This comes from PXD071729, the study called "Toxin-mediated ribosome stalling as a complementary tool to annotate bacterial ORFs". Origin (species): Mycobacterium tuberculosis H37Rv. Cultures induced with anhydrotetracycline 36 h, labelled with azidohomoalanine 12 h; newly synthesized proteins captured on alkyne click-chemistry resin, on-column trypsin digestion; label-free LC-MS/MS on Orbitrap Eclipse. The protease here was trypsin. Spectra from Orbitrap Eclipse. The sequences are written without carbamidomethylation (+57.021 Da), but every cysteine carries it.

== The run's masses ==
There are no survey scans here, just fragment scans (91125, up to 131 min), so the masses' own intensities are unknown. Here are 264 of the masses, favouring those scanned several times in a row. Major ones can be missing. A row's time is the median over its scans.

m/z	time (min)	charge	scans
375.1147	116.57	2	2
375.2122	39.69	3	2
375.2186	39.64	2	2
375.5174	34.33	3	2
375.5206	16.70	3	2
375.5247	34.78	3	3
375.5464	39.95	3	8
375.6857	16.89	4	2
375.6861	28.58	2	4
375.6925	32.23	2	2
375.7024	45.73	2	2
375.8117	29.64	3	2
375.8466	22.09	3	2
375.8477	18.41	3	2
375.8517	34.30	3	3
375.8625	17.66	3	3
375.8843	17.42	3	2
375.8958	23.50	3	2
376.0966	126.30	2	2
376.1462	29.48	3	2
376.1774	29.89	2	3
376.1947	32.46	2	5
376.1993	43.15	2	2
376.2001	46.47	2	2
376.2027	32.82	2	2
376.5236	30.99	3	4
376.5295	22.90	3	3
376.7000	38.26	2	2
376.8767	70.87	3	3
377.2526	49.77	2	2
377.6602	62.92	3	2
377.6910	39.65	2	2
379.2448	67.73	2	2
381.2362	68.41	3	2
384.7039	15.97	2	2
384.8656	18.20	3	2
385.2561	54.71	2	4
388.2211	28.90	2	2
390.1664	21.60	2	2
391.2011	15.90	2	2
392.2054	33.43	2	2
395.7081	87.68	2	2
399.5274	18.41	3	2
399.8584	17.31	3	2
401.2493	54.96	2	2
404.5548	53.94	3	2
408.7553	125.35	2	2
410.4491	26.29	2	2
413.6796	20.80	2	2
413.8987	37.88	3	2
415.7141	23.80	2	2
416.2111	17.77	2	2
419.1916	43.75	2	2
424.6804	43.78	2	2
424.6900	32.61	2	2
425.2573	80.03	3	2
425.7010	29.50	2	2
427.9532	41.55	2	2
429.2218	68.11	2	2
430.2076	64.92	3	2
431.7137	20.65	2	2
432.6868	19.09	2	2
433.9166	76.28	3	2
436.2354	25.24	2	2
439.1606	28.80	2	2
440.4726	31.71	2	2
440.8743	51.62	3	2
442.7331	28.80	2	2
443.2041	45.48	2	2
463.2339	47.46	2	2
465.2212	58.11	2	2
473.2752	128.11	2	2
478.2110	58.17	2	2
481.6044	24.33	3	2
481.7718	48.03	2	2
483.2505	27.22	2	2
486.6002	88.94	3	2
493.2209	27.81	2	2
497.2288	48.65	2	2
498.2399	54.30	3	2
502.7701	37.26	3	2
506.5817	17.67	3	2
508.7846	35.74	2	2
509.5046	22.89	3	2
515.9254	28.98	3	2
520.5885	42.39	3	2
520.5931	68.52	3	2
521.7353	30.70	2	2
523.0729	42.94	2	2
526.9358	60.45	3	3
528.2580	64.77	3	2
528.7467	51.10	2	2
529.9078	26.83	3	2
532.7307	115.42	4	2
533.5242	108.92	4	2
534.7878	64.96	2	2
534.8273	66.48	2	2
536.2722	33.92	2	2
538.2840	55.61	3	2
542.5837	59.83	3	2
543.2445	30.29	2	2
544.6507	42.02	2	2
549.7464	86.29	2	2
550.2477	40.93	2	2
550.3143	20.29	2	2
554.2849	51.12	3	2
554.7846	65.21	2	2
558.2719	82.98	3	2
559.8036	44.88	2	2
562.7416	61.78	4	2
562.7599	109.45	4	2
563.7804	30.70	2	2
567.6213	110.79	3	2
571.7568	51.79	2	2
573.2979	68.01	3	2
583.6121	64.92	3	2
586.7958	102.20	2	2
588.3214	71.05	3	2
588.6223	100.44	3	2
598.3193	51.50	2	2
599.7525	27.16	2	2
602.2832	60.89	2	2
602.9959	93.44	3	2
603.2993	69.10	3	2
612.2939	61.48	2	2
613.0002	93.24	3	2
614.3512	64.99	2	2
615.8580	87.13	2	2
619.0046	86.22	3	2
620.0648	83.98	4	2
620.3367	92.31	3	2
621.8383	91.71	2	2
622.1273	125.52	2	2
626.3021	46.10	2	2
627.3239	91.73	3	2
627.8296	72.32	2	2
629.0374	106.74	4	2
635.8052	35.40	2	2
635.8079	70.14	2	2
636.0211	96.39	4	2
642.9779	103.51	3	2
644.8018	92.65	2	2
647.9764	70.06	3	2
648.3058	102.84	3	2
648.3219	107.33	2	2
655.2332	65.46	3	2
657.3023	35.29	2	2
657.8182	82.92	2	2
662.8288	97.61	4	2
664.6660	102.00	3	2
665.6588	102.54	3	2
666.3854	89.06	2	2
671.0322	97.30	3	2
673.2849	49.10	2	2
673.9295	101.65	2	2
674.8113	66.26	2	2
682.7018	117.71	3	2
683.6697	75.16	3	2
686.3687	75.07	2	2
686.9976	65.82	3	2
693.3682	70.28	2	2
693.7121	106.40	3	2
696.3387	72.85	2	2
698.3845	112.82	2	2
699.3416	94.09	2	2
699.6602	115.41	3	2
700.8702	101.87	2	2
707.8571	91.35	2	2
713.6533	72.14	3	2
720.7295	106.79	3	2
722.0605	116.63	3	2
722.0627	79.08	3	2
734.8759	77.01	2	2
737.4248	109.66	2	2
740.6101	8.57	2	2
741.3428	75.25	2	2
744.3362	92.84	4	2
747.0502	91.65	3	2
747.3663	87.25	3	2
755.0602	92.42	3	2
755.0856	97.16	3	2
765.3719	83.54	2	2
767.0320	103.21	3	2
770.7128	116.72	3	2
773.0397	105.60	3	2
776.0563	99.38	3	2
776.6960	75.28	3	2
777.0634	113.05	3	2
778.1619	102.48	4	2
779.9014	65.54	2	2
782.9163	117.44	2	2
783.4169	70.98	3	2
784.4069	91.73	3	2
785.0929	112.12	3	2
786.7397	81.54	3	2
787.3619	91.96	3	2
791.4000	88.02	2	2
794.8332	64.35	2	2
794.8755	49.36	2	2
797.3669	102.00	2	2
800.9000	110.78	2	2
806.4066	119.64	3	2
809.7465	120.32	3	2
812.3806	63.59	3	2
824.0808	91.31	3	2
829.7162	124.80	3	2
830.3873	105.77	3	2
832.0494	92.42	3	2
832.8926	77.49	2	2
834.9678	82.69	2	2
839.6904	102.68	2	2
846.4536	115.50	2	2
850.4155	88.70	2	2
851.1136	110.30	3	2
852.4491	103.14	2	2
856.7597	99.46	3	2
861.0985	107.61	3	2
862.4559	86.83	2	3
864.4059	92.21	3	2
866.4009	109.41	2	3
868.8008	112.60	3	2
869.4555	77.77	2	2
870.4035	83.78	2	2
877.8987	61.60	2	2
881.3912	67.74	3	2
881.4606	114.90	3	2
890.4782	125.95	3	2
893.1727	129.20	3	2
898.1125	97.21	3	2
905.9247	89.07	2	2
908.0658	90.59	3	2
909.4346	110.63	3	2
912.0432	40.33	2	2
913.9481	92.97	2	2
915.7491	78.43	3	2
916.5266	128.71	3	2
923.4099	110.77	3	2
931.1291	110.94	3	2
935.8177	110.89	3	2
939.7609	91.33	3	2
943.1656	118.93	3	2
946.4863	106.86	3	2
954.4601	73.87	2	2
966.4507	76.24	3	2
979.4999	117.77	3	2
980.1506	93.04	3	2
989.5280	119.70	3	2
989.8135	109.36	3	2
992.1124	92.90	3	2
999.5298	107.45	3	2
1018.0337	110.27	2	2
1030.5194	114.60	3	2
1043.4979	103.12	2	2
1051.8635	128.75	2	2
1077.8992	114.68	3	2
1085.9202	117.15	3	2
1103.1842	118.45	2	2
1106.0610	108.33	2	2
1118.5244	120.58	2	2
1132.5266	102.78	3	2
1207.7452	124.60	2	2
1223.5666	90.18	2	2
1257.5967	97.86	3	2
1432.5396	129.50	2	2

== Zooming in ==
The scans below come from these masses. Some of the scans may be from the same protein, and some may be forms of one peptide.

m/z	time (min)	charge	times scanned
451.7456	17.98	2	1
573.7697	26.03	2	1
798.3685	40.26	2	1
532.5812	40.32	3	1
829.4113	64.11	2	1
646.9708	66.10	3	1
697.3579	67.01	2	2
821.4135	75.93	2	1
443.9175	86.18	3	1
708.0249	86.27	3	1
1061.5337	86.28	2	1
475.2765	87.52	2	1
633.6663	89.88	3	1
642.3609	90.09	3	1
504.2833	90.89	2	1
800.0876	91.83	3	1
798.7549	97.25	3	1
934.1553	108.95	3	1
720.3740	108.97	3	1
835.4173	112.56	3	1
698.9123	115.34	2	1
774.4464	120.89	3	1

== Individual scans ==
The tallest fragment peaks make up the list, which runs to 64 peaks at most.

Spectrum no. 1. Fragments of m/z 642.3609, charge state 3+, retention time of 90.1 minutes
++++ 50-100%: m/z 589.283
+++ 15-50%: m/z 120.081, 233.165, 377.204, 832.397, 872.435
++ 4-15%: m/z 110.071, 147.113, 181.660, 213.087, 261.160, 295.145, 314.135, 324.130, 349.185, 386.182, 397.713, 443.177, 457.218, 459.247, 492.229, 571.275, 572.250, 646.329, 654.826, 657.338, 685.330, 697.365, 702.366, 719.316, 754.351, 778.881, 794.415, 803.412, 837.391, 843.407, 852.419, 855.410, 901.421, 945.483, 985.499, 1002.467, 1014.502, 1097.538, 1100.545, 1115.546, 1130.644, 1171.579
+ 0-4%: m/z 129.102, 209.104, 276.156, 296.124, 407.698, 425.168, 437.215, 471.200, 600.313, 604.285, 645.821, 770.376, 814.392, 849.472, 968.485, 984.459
Fragment annotation:
- b8, 814.392
- b9 +S, 901.421
- b10 +I, 1014.502
Candidate sequences:
#1 DGGTQLELSIRVRGLGPR as its M+1 isotope [0.30]
#2 other [0.70]

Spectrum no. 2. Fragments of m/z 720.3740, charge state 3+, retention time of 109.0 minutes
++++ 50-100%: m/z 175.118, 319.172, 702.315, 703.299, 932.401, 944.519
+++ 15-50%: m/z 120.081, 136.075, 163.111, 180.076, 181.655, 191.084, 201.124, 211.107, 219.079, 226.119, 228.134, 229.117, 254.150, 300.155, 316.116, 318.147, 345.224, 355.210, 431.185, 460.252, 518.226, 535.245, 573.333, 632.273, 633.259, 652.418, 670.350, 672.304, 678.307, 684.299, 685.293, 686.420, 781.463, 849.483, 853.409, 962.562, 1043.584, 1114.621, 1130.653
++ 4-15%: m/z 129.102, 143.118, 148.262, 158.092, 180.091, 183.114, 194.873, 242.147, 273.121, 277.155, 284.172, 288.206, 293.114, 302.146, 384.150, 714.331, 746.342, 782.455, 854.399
Fragment annotation:
- y2 +HK, 284.172
- y3 +A, 355.210
- y6 +ALL, 652.418
- y7 +E, 781.463
- y8 +Y, 944.519
- y9 +V, 1043.584
- y10 +A, 1114.621
- b2 +M[Oxidation]A, 219.079
- b3 +V, 318.147
- b5 +EA, 518.226
- b6 +D, 633.259
- b7 +L, 746.342
- b9 +AD, 932.401
- y1-H2O, 129.102
- b3-CH4SO, 254.150
- a2, 191.084
- AVE internal, 300.155
- EAD internal, 316.116
- imm(Y), 136.075
Candidate sequences:
#1 M[Oxidation]AVEADLADLAVYEALLAHK [0.99]

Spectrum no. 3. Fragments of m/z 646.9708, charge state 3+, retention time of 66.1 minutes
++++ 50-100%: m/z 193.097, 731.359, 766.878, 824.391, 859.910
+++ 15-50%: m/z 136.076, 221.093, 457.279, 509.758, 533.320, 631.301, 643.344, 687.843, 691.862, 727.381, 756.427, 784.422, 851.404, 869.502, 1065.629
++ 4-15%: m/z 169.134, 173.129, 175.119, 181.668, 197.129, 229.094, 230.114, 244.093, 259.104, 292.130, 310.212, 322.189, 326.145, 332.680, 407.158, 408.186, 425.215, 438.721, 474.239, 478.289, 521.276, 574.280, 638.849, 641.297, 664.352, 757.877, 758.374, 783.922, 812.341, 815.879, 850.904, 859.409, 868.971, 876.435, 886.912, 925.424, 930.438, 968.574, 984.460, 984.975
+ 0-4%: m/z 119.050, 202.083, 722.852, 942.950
Fragment annotation:
- y1 +R, 175.119
- y2 +F, 322.189
- y3 +R, 478.289
- y5 +AD, 664.352
- y5^2+, 332.680
- y7 +PD, 876.435
- y7^2+, 438.721
- y8^2+ +A, 474.239
- y9^2+ +A, 509.758
- y10^2+ +E, 574.280
- y11^2+ +N, 631.301
- y12^2+ +L, 687.843
- y13^2+ +S, 731.359
- y14^2+ +A, 766.878
- y15^2+ +D, 824.391
- y16^2+ +A, 859.910
- b2 +GY, 221.093
- b3 +A, 292.130
- b4 +D, 407.158
- y7-NH3, 859.409
- y8-NH3, 930.438
- y13-NH3^2+, 722.852
- y14-H2O^2+, 757.877
- y15-NH3^2+, 815.879
- y16-H2O^2+, 850.904
- y16-NH3^2+, 851.404
- a2, 193.097
- p-NH3^3+, 641.297
- NE internal, 244.093
- imm(Y), 136.076
- y14-H2O^2+ isotope, 758.374
Candidate sequences:
#1 GYADASLNEAAPDADRFR [0.99]
Looks chimeric with: NNPVLIGEPGVGK, charge 2, m/z 647.36; its peaks: b2 229.094, b3 326.145, b4 425.215, y5 457.279, y7 643.344, y8 756.427, y10 968.574, y11 1065.629

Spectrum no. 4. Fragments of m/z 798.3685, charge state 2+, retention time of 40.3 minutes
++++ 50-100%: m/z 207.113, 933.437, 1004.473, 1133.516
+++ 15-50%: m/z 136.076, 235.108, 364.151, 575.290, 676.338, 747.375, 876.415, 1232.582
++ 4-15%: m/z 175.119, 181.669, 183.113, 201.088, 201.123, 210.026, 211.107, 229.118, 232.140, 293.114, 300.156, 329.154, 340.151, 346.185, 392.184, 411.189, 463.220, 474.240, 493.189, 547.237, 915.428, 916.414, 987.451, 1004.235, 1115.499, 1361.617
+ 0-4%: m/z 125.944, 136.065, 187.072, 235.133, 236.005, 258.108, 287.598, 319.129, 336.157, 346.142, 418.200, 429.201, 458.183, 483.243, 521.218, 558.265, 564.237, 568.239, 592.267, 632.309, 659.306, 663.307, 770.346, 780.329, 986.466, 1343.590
Fragment annotation:
- y1 +R, 175.119
- y2 +G, 232.140
- y3 +N, 346.185
- y4 +Q, 474.240
- y5 +T, 575.290
- y6 +T, 676.338
- y7 +A, 747.375
- y8 +E, 876.415
- y9 +G, 933.437
- y10 +A, 1004.473
- y11 +E, 1133.516
- y12 +V, 1232.582
- y13 +E, 1361.617
- b2 +AY, 235.108
- b3 +E, 364.151
- b4 +V, 463.220
- b5 +E, 592.267
- y3-NH3, 329.154
- y5-NH3, 558.265
- y6-NH3, 659.306
- y9-H2O, 915.428
- y9-NH3, 916.414
- y10-H2O, 986.466
- y10-NH3, 987.451
- y11-H2O, 1115.499
- b3-H2O, 346.142
- a2, 207.113
- a3, 336.157
- GE internal, 187.072
- EA internal, 201.088
- EV-CO internal, 201.123
- EV-H2O internal, 211.107
- EV internal, 229.118
- EAG internal, 258.108
- YE internal, 293.114
- VEA internal, 300.156
- YEV internal, 392.184
- EVEA internal, 429.201
- imm(Y), 136.076
Candidate sequences:
#1 AYEVEAGEATTQNGR [0.99]

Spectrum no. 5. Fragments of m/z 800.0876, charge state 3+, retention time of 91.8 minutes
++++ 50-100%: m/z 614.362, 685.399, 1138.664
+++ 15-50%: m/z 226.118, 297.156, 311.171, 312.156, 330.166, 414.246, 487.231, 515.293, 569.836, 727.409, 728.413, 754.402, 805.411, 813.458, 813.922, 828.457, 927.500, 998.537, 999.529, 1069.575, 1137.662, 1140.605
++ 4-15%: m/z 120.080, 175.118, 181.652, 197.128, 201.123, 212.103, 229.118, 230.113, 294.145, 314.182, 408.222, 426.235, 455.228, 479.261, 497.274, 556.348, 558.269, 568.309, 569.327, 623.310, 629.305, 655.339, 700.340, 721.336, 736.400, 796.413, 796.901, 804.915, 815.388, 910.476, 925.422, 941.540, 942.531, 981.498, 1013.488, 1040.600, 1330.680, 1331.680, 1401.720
Fragment annotation:
- y1 +R, 175.118
- y4 +PAA, 414.246
- y5 +T, 515.293
- y6 +V, 614.362
- y7 +A, 685.399
- y8 +Q, 813.458
- y9 +N, 927.500
- y10 +A, 998.537
- y11 +A, 1069.575
- y12 +A, 1140.605
- y13 +W[Trp->Kynurenin], 1330.680
- y14 +A, 1401.720
- y16^2+ +PQ, 813.922
- b3 +AAS, 230.113
- y9-NH3, 910.476
- y16-H2O^2+, 804.915
- y16-NH3^2+, 805.411
- b3-H2O, 212.103
- b4-H2O, 311.171
- b6-H2O, 455.228
- b7-H2O, 568.309
- b8-H2O, 655.339
- b9-H2O, 754.402
- VP internal, 197.128
- SL internal, 201.123
- PQ internal, 226.118
- PQA internal, 297.156
- PQAW[Trp->Kynurenin] internal, 487.231
- PQAW[Trp->Kynurenin]A internal, 558.269
- PQAW[Trp->Kynurenin]AA internal, 629.305
- y13 isotope, 1331.680
Candidate sequences:
#1 AASVGSLSVPQAW[Trp->Kynurenin]AAANQAVTPAAR [0.90]

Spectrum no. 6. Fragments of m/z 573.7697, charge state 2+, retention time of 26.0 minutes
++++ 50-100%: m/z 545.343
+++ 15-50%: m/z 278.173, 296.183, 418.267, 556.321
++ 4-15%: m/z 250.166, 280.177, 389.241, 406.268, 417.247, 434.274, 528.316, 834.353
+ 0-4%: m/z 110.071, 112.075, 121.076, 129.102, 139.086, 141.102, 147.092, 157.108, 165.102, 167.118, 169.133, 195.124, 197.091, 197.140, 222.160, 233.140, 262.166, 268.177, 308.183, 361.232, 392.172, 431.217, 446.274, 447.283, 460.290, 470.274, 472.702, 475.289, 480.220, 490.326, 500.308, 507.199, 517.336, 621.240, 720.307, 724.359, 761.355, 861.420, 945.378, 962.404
Fragment annotation:
- y3 +CGR, 392.172
- y4 +D, 507.199
- y5 +N, 621.240
- y6 +V, 720.307
- y7 +N, 834.353
- y8 +Q, 962.404
- y1-H2O, 157.108
- y8-NH3, 945.378
- y8-H2O^2+, 472.702
- b2-H2O, 167.118
Candidate sequences:
#1 LAQNVNDCGR [0.90]

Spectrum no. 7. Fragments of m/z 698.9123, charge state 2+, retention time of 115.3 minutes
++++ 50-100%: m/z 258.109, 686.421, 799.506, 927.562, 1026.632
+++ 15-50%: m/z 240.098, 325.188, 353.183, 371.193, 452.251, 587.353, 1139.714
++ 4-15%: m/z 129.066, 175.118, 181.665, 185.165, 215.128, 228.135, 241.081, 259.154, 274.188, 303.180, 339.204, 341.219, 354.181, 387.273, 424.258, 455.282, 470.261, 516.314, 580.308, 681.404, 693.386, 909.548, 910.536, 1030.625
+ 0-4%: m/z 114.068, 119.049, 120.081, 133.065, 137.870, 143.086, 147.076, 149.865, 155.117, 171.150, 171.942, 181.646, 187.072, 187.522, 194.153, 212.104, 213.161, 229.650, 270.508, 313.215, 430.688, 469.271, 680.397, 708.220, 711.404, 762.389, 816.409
Fragment annotation:
- y1 +R, 175.118
- y2 +V, 274.188
- y3 +L, 387.273
- y4 +E, 516.314
- y5 +A, 587.353
- y6 +V, 686.421
- y7 +L, 799.506
- y8 +Q, 927.562
- y9 +V, 1026.632
- y10 +I, 1139.714
- b2 +EQ, 258.109
- b3 +I, 371.193
- b4 +V, 470.261
- b6 +QL, 711.404
- y8-H2O, 909.548
- y8-NH3, 910.536
- y8-H2O^2+, 455.282
- b2-H2O, 240.098
- b2-NH3, 241.081
- b3-H2O, 353.183
- b4-H2O, 452.251
- b5-H2O, 580.308
- IV-CO internal, 185.165
- IV internal, 213.161
- VQ internal, 228.135
- QIV internal, 341.219
Candidate sequences:
#1 EQIVQLVAELVR [0.99]

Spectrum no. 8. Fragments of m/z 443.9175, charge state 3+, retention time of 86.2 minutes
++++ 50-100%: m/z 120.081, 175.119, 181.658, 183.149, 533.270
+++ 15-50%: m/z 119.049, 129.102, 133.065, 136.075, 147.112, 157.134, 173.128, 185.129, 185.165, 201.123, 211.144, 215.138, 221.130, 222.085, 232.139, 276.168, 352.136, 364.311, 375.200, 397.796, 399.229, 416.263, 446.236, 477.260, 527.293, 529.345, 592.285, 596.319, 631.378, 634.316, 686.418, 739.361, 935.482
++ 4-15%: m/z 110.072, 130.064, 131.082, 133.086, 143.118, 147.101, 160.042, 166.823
Fragment annotation:
- y1 +R, 175.119
- y3 +AE, 375.200
- y4 +A, 446.236
- y5 +S, 533.270
- y6 +T, 634.316
- y9 +TSL, 935.482
- b2 +AL, 185.129
- a2, 157.134
Candidate sequences:
#1 ALPLTSLTSAAER [0.99]

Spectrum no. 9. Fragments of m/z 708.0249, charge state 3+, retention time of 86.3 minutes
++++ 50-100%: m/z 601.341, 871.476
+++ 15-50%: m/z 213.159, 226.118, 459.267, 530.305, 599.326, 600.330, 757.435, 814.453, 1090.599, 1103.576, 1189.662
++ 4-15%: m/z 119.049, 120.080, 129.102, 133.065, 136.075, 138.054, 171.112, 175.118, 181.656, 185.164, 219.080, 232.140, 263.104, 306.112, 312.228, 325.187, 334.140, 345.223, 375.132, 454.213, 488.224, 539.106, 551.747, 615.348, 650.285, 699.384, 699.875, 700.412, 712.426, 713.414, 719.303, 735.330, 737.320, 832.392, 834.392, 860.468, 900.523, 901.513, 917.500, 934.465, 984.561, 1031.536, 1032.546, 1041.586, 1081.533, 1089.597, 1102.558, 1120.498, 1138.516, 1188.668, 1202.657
Fragment annotation:
- y1 +R, 175.118
- y2 +G, 232.140
- y3 +L, 345.223
- y4 +N, 459.267
- y5 +A, 530.305
- y6 +A, 601.341
- y7 +V, 700.412
- y8 +G, 757.435
- y9 +G, 814.453
- y10 +G, 871.476
- y11 +L, 984.561
- y12 +G, 1041.586
- b2 +AM[Oxidation], 219.080
- b3 +S, 306.112
- b7, 650.285
- b8 +S, 737.320
- b13, 1138.516
- y14-H2O^2+, 599.326
- b4-H2O, 375.132
- b5-H2O, 488.224
- b8-H2O, 719.303
- b9-H2O, 832.392
- b13-H2O, 1120.498
- LG internal, 171.112
Candidate sequences:
#1 AM[Oxidation]SSLGSSLGSSGLGGGVAANLGR [0.99]

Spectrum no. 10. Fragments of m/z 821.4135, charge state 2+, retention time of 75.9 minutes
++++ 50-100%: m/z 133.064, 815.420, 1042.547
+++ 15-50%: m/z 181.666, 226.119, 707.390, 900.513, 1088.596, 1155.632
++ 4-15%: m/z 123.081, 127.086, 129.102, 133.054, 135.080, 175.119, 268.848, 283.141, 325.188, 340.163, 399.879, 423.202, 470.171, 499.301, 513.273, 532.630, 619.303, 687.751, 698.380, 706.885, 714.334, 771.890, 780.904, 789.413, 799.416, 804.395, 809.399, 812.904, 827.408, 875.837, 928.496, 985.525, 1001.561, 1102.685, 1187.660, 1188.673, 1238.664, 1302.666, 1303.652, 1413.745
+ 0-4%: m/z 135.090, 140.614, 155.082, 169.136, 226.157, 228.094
Fragment annotation:
- y1 +R, 175.119
- y6, 619.303
- y8 +PV, 815.420
- y9 +L, 928.496
- y10 +G, 985.525
- y11 +G, 1042.547
- y12 +L, 1155.632
- y13 +M[Oxidation], 1302.666
- b2 +GP, 155.082
- b4 +GQ, 340.163
- b9, 827.408
- y13-CH4SO, 1238.664
- b5-CH4SO, 423.202
- b5-NH3, 470.171
- b9-H2O, 809.399
- a2, 127.086
- a9, 799.416
- p-CH4SO^2+, 789.413
- p-NH3^2+, 812.904
- PGQ internal, 283.141
- GGLP internal, 325.188
Candidate sequences:
#1 GPGQM[Oxidation]LGGLPVGQMGAR [0.99]

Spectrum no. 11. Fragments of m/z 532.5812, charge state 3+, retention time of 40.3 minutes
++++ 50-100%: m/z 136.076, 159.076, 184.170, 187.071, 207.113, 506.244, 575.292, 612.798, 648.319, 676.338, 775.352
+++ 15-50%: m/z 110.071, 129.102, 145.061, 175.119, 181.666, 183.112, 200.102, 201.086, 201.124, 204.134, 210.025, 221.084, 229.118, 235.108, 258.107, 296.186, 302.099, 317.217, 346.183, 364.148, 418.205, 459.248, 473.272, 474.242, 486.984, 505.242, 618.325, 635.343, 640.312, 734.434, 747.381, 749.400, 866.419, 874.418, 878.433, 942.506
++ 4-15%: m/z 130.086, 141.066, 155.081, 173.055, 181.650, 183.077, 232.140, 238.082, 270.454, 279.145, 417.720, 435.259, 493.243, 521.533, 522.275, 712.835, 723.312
The same neutral mass as scan 4, in a different charge state and at about the same time. Recurring here: that scan's b3, y1, y2, y3, y4, y5, y6 and y7.
Fragment annotation:
- y1 +R, 175.119
- y2 +G, 232.140
- y3 +N, 346.183
- y4 +Q, 474.242
- y5 +T, 575.292
- y6 +T, 676.338
- y7 +A, 747.381
- b2 +AY, 235.108
- b3 +E, 364.148
- y5-H2O^2+, 279.145
- a2, 207.113
- EAG internal, 258.107
- imm(Y), 136.076
Candidate sequences:
#1 AYEVEAGEATTQNGR [0.99]
Looks chimeric with: DGEAGGVHVNSDHFR, charge 3, m/z 532.91; its peaks: b2 173.055, b3 302.099, y3 459.248, y6 775.352, y7 874.418

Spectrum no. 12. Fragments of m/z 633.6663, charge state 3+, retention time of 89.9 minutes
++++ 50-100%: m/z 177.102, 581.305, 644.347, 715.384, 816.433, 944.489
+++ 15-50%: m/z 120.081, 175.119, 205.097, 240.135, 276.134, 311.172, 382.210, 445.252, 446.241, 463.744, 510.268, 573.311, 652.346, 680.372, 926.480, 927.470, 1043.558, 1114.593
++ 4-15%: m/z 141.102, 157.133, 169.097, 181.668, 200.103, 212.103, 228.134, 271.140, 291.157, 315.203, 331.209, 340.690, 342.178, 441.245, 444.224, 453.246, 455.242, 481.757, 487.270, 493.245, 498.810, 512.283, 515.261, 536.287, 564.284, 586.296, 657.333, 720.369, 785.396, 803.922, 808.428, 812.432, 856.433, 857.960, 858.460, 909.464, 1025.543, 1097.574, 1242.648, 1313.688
Fragment annotation:
- y1 +R, 175.119
- y3 +GV, 331.209
- y4 +N, 445.252
- y5 +Q, 573.311
- y6 +A, 644.347
- y7 +A, 715.384
- y8 +T, 816.433
- y9 +Q, 944.489
- y10 +V, 1043.558
- y11 +A, 1114.593
- y12 +Q, 1242.648
- y13 +A, 1313.688
- y17^2+, 812.432
- b2 +GF, 205.097
- b3 +A, 276.134
- b5 +PA, 444.224
- b6 +A, 515.261
- b7 +A, 586.296
- b8 +A, 657.333
- b9 +Q, 785.396
- b10 +A, 856.433
- y9-H2O, 926.480
- y9-NH3, 927.470
- y9-H2O^2+, 463.744
- y10-H2O, 1025.543
- y11-NH3, 1097.574
- y17-NH3^2+, 803.922
- a2, 177.102
- a6, 487.270
- AP-CO internal, 141.102
- AP internal, 169.097
- AQ internal, 200.103
- VQ internal, 228.134
- APA internal, 240.135
- AAQ internal, 271.140
- APAA internal, 311.172
- AAAQ internal, 342.178
- PAAAA internal, 382.210
- PAAAAQ internal, 510.268
- imm(F), 120.081
Candidate sequences:
#1 GFAPAAAAQAVQTAAQNGVR [0.99]

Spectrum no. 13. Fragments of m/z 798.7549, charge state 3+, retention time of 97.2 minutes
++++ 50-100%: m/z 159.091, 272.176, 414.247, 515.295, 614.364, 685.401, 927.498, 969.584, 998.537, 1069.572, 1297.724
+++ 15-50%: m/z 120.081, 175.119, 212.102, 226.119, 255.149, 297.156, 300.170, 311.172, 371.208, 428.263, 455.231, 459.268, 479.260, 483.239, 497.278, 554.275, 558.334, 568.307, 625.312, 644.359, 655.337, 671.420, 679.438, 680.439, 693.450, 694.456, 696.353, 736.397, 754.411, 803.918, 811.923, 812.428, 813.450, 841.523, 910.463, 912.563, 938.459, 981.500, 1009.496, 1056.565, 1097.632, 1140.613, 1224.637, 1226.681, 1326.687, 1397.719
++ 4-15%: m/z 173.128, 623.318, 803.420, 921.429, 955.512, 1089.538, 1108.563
Against scan 5, the neutral mass is about 4.00 Da lighter. The peaks in common include scan 5's y5, y6, y7, y8, y9, y10, y11 and y12. Moved by the same mass, divided by the ion's charge: that scan's y13 to 1326.687, y14 to 1397.719, y16^2+ to 811.923.
Fragment annotation:
- y1 +R, 175.119
- y4 +PAA, 414.247
- y5 +T, 515.295
- y6 +V, 614.364
- y7 +A, 685.401
- y8 +Q, 813.450
- y9 +N, 927.498
- y10 +A, 998.537
- y11 +A, 1069.572
- y12 +A, 1140.613
- y13 +W, 1326.687
- y14 +A, 1397.719
- y16^2+ +PQ, 811.923
- y3-NH3, 300.170
- y5-H2O, 497.278
- y9-NH3, 910.463
- y10-NH3, 981.500
- y16-NH3^2+, 803.420
- b3-H2O, 212.102
- b4-H2O, 311.172
- b6-H2O, 455.231
- b7-H2O, 568.307
- b8-H2O, 655.337
- b9-H2O, 754.411
- PQ internal, 226.119
- PQA internal, 297.156
- PQAW internal, 483.239
- PQAWA internal, 554.275
- PQAWAA internal, 625.312
- imm(W), 159.091
- y16-NH3^2+ isotope, 803.918
- y16^2+ isotope, 812.428
Candidate sequences:
#1 AASVGSLSVPQAWAAANQAVTPAAR [0.99]

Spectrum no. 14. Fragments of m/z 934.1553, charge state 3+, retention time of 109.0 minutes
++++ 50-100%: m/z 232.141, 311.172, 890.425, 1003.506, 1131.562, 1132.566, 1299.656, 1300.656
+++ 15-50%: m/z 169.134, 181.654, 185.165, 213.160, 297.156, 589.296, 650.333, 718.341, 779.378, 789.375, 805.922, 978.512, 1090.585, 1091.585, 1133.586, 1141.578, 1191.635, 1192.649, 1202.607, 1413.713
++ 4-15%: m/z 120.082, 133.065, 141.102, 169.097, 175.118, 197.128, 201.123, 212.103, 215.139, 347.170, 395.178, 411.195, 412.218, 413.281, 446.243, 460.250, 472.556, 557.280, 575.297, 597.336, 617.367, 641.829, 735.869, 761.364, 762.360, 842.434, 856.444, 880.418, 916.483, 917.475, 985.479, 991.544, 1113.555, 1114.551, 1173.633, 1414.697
Fragment annotation:
- y1 +R, 175.118
- y2 +G, 232.141
- y3 +D, 347.170
- y4 +L, 460.250
- y5 +E, 589.296
- y6 +E, 718.341
- y7 +A, 789.375
- y8 +T, 890.425
- y9 +L, 1003.506
- y10 +Q, 1131.562
- y11 +A, 1202.607
- y12 +P, 1299.656
- y12^2+, 650.333
- y13 +N, 1413.713
- b2 +VL, 213.160
- b4 +VT, 413.281
- b6 +GF, 617.367
- b10, 991.544
- b11 +V, 1090.585
- b12 +T, 1191.635
- y9-H2O, 985.479
- y10-H2O, 1113.555
- y10-NH3, 1114.551
- y10-H2O^2+, 557.280
- y12-NH3^2+, 641.829
- b9-H2O, 916.483
- b12-H2O, 1173.633
- a2, 185.165
- PA-CO internal, 141.102
- PA internal, 169.097
- PV-CO internal, 169.134
- PV internal, 197.128
- VT internal, 201.123
- NP internal, 212.103
- LT internal, 215.139
- PAQ internal, 297.156
- PVN internal, 311.172
- TPVN internal, 412.218
- imm(F), 120.082
- b11 isotope, 1091.585
- y10 isotope, 1132.566
- b12 isotope, 1192.649
- y12 isotope, 1300.656
Candidate sequences:
#1 VLVTGFGPYGVTPVNPAQLTAEELDGR [0.99]

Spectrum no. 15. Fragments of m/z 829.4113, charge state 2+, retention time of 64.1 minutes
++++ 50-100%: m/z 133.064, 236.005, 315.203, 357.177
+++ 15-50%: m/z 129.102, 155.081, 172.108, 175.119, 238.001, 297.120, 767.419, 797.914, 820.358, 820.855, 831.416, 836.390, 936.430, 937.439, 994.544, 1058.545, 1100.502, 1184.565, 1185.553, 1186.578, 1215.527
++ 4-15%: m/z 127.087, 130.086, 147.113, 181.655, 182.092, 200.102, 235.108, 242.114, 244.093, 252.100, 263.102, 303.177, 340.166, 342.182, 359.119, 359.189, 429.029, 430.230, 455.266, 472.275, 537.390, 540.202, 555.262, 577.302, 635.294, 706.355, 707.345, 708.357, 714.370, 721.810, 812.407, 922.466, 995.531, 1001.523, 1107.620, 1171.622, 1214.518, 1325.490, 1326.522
Compared with scan 10, this peptide measures about 16.00 Da heavier. Shared peaks include scan 10's b2, b4 and y1. Moved by the same mass: scan 10's y6 to 635.294, y8 to 831.416, y10 to 1001.523, y11 to 1058.545, y12 to 1171.622.
Fragment annotation:
- y1 +R, 175.119
- y3 +GA, 303.177
- y6 +GQM[Oxidation], 635.294
- y8 +PV, 831.416
- y10 +GL, 1001.523
- y11 +G, 1058.545
- y12 +L, 1171.622
- b2 +GP, 155.081
- b4 +GQ, 340.166
- y8-CH4SO, 767.419
- y11-CH4SO, 994.544
- a2, 127.087
Candidate sequences:
#1 GPGQM[Oxidation]LGGLPVGQM[Oxidation]GAR [0.99]
Looks chimeric with: QANEDYTEEFDPAK, charge 2, m/z 828.85; its peaks: y1 147.113, b2 200.102, y3 315.203, y4 430.230, y5 577.302, y8 936.430, y10 1214.518

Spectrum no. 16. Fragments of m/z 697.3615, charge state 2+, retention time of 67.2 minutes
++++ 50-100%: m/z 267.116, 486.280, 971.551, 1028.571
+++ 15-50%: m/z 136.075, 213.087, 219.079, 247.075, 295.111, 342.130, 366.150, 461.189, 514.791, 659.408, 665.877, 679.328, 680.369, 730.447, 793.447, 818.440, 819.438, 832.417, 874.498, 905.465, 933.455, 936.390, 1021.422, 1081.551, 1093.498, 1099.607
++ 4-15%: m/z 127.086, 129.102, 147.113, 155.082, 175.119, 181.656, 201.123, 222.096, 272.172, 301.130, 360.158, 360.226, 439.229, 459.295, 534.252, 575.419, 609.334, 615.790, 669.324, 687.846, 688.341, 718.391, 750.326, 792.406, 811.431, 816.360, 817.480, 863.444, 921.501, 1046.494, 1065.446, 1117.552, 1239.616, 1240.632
Fragment annotation:
- y1 +K, 147.113
- y4 +AAA, 360.226
- y5 +V, 459.295
- y7 +SL, 659.408
- y8 +A, 730.447
- y9 +S, 817.480
- y10 +G, 874.498
- y11 +P, 971.551
- y11^2+, 486.280
- y12 +G, 1028.571
- y12^2+, 514.791
- y13 +A, 1099.607
- b2 +MY, 295.111
- b3 +A, 366.150
- y1-H2O, 129.102
- y2-NH3, 201.123
- a2, 267.116
- GP-CO internal, 127.086
- GP internal, 155.082
- imm(Y), 136.075
Candidate sequences:
#1 MYAGPGSASLVAAAK [0.99]

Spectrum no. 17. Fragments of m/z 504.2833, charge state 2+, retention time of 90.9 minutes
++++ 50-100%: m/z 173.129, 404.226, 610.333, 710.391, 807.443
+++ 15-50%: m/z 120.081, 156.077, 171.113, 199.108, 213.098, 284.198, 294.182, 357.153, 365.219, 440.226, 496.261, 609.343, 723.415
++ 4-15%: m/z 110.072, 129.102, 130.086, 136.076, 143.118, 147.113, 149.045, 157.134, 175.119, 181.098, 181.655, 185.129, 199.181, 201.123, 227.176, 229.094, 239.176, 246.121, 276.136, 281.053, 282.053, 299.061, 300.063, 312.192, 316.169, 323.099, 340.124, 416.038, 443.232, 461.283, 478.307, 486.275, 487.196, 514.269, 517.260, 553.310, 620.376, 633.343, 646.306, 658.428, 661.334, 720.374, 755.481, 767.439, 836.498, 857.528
Fragment annotation:
- y1 +K, 147.113
- y2 +F, 294.182
- y3 +A, 365.219
- y4 +M, 496.261
- y5 +I, 609.343
- y6 +T, 710.391
- y7 +P, 807.443
- y7^2+, 404.226
- b2 +SI, 201.123
- y1-H2O, 129.102
- y1-NH3, 130.086
- a2, 173.129
- PT-CO internal, 171.113
- PT-H2O internal, 181.098
- PT internal, 199.108
- IPT internal, 312.192
- IMA internal, 316.169
- PTIM internal, 443.232
- PTIMA internal, 514.269
- imm(F), 120.081
Candidate sequences:
#1 SIPTIMAFK [0.99]

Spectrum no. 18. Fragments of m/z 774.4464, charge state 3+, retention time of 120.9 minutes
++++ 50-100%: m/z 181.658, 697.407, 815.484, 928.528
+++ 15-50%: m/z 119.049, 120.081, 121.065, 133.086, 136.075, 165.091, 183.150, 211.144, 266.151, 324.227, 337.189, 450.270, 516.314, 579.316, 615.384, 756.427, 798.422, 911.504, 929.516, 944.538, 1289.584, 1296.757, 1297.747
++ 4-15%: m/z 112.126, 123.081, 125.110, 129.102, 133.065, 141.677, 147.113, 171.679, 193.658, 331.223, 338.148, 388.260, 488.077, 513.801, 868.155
Fragment annotation:
- y1 +K, 147.113
- y3 +QL, 388.260
- y4 +Q, 516.314
- y5 +V, 615.384
- y8 +ESL, 944.538
- y12, 1296.757
- y13^2+ +P, 697.407
- b9, 928.528
- y1-H2O, 129.102
- b8-NH3, 798.422
- b9-NH3, 911.504
- LP-CO internal, 183.150
- LP internal, 211.144
- PPA internal, 266.151
- PPAA internal, 337.189
- PPAAL internal, 450.270
- PPAALE internal, 579.316
- imm(F), 120.081
Candidate sequences:
#1 LLFNQAGALPPAALESLVQQLK [0.90]

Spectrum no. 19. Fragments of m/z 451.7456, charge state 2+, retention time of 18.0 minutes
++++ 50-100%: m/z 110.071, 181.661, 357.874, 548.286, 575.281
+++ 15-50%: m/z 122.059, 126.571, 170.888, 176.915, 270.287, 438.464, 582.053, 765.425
Fragment annotation:
- y7, 765.425
- b5, 548.286
- imm(H), 110.071
Candidate sequences:
#1 HPDVVHAK [0.60]
#2 other [0.40]

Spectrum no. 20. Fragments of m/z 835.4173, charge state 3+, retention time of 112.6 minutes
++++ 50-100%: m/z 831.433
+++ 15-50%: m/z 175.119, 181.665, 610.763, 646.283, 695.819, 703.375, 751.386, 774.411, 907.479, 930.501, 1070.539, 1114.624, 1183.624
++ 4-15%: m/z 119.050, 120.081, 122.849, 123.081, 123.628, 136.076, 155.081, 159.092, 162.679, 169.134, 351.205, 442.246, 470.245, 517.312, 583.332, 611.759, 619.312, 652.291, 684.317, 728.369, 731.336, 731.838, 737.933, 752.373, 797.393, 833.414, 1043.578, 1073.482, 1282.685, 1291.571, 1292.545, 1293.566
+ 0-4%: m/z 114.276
Fragment annotation:
- y1 +R, 175.119
- y5, 517.312
- y7 +GE, 703.375
- y8 +A, 774.411
- y9 +G, 831.433
- y10 +V, 930.501
- y11 +L, 1043.578
- y12 +A, 1114.624
- b2 +GP, 155.081
- b7, 684.317
- b10 +IEM[Oxidation], 1073.482
- b4-H2O, 351.205
Candidate sequences:
#1 GPLTDAEIEM[Oxidation]M[Oxidation]AVALVGAGEAVATR [0.98]
Looks chimeric with: FGPSVLYGVPNFFAR, charge 2, m/z 835.94; its peaks: y6 751.386, y8 907.479, y9 1070.539, y10 1183.624

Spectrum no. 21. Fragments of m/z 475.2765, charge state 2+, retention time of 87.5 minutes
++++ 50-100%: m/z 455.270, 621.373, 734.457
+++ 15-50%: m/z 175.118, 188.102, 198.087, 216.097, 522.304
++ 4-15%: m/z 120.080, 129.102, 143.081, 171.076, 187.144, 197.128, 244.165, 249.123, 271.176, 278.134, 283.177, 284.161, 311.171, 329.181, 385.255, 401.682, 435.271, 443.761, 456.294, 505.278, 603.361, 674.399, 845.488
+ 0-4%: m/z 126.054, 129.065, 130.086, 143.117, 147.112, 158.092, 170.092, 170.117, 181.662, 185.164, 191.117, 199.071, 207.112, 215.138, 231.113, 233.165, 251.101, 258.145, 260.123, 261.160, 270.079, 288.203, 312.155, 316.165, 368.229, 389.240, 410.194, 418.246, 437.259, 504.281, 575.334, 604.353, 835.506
Fragment annotation:
- y1 +R, 175.118
- y2 +L, 288.203
- y3 +F, 435.271
- y4 +S, 522.304
- y5 +V, 621.373
- y6 +I, 734.457
- y7 +T, 835.506
- b2 +NT, 216.097
- b3 +I, 329.181
- y1-NH3, 158.092
- y2-NH3, 271.176
- y3-NH3, 418.246
- y4-NH3, 505.278
- y5-H2O, 603.361
- y5-NH3, 604.353
- b2-H2O, 198.087
- b2-NH3, 199.071
- b3-H2O, 311.171
- b3-NH3, 312.155
- a2, 188.102
- TI-CO internal, 187.144
- TI-H2O internal, 197.128
- TI internal, 215.138
- FL-CO internal, 233.165
- FL internal, 261.160
- imm(F), 120.080
Candidate sequences:
#1 NTIVSFLR [0.99]

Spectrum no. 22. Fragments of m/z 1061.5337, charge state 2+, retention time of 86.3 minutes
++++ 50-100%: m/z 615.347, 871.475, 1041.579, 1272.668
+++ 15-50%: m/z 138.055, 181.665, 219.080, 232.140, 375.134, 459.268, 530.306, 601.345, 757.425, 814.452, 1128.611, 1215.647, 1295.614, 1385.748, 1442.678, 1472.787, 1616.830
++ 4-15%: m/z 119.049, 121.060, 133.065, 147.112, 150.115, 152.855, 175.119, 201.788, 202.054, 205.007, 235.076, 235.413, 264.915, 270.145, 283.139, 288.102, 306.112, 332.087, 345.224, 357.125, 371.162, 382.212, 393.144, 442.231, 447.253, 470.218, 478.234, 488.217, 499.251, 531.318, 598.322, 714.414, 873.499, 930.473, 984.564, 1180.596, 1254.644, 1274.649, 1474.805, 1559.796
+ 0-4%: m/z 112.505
Same neutral mass as scan 9, in a different charge state and at about the same time. Shared peaks include that scan's y4, y5, y6, y8, y9, y10, y11 and y12.
Fragment annotation:
- y1 +R, 175.119
- y2 +G, 232.140
- y3 +L, 345.224
- y4 +N, 459.268
- y5 +A, 530.306
- y6 +A, 601.345
- y8 +GV, 757.425
- y9 +G, 814.452
- y10 +G, 871.475
- y11 +L, 984.564
- y12 +G, 1041.579
- y13 +S, 1128.611
- y14 +S, 1215.647
- y15 +G, 1272.668
- y16 +L, 1385.748
- y17 +S, 1472.787
- y18 +S, 1559.796
- y19 +G, 1616.830
- b2 +AM[Oxidation], 219.080
- b3 +S, 306.112
- b4 +S, 393.144
- y15-H2O, 1254.644
- b3-H2O, 288.102
- b4-H2O, 375.134
- b5-CH4SO, 442.231
- b5-H2O, 488.217
- b6-CH4SO, 499.251
- M[Oxidation]S internal, 235.076
Candidate sequences:
#1 AM[Oxidation]SSLGSSLGSSGLGGGVAANLGR [0.99]
Looks chimeric with: ANYSM[Oxidation]VFDSYSEVPANVSK, charge 2, m/z 1062.48; its peaks: y1 147.112, y4 447.253, y6 615.347, y7 714.414, y12 1295.614, y13 1442.678

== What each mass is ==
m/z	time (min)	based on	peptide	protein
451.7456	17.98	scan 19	HPDVVHAK (uncertain)	trxB1, if the peptide is right
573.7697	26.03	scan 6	LAQNVNDCGR	pcp
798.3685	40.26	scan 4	AYEVEAGEATTQNGR	trxB1
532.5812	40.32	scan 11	AYEVEAGEATTQNGR	trxB1
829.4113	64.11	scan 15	GPGQM[Oxidation]LGGLPVGQM[Oxidation]GAR	PPE18
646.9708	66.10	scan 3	GYADASLNEAAPDADRFR	Rv3412
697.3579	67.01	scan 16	MYAGPGSASLVAAAK	a variant or close relative of PPE18
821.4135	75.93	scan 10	GPGQM[Oxidation]LGGLPVGQMGAR	PPE18
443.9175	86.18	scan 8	ALPLTSLTSAAER	PPE18
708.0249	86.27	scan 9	AM[Oxidation]SSLGSSLGSSGLGGGVAANLGR	PPE18
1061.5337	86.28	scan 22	AM[Oxidation]SSLGSSLGSSGLGGGVAANLGR	PPE18
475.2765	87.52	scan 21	NTIVSFLR	Possible transcriptional regulatory protein (Probably TetR-family) (O53661)
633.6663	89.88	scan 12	GFAPAAAAQAVQTAAQNGVR	PPE18
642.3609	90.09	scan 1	DGGTQLELSIRVRGLGPR as its M+1 isotope (only a guess)	Phage-related replication protein (I6XWK6), if the peptide is right
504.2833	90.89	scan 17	SIPTIMAFK	trxB1
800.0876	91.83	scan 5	AASVGSLSVPQAW[Trp->Kynurenin]AAANQAVTPAAR	PPE18 (or a close relative)
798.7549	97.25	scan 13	AASVGSLSVPQAWAAANQAVTPAAR	PPE18 (or a close relative)
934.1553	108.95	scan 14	VLVTGFGPYGVTPVNPAQLTAEELDGR	pcp
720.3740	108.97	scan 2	M[Oxidation]AVEADLADLAVYEALLAHK	Rv3412
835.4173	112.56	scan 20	GPLTDAEIEM[Oxidation]M[Oxidation]AVALVGAGEAVATR	Possible transcriptional regulatory protein (Probably TetR-family) (O53661)
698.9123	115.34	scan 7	EQIVQLVAELVR	Possible transcriptional regulatory protein (Probably TetR-family) (O53661)
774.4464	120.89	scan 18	LLFNQAGALPPAALESLVQQLK	trxB1

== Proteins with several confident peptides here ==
- Scans 2 and 3: 2 peptides of Uncharacterized protein Rv3412 (Rv3412, P9WKY9). These scans cover residues 40-59 and 117-134 of its 136 residues.
- Scans 4, 11, 17 and 18: 3 peptides of Thioredoxin (trxB1, L7N664). These scans cover residues 71-79 and 83-119 of its 123 residues. Scan 19 may belong here too.
- Scans 5, 8, 9, 10, 12, 13, 15, 16 and 22: 6 peptides of PPE family protein PPE18 (PPE18, L7N675) or of its close relatives.
- Scans 6 and 14: 2 peptides of Pyrrolidone-carboxylate peptidase (pcp, P9WIJ5). These scans cover residues 4-30 and 82-91 of its 222 residues.
- Scans 7, 20 and 21: 3 peptides of Possible transcriptional regulatory protein (Probably TetR-family) (Rv0238, O53661). These scans cover residues 91-98, 129-140 and 145-169 of its 204 residues.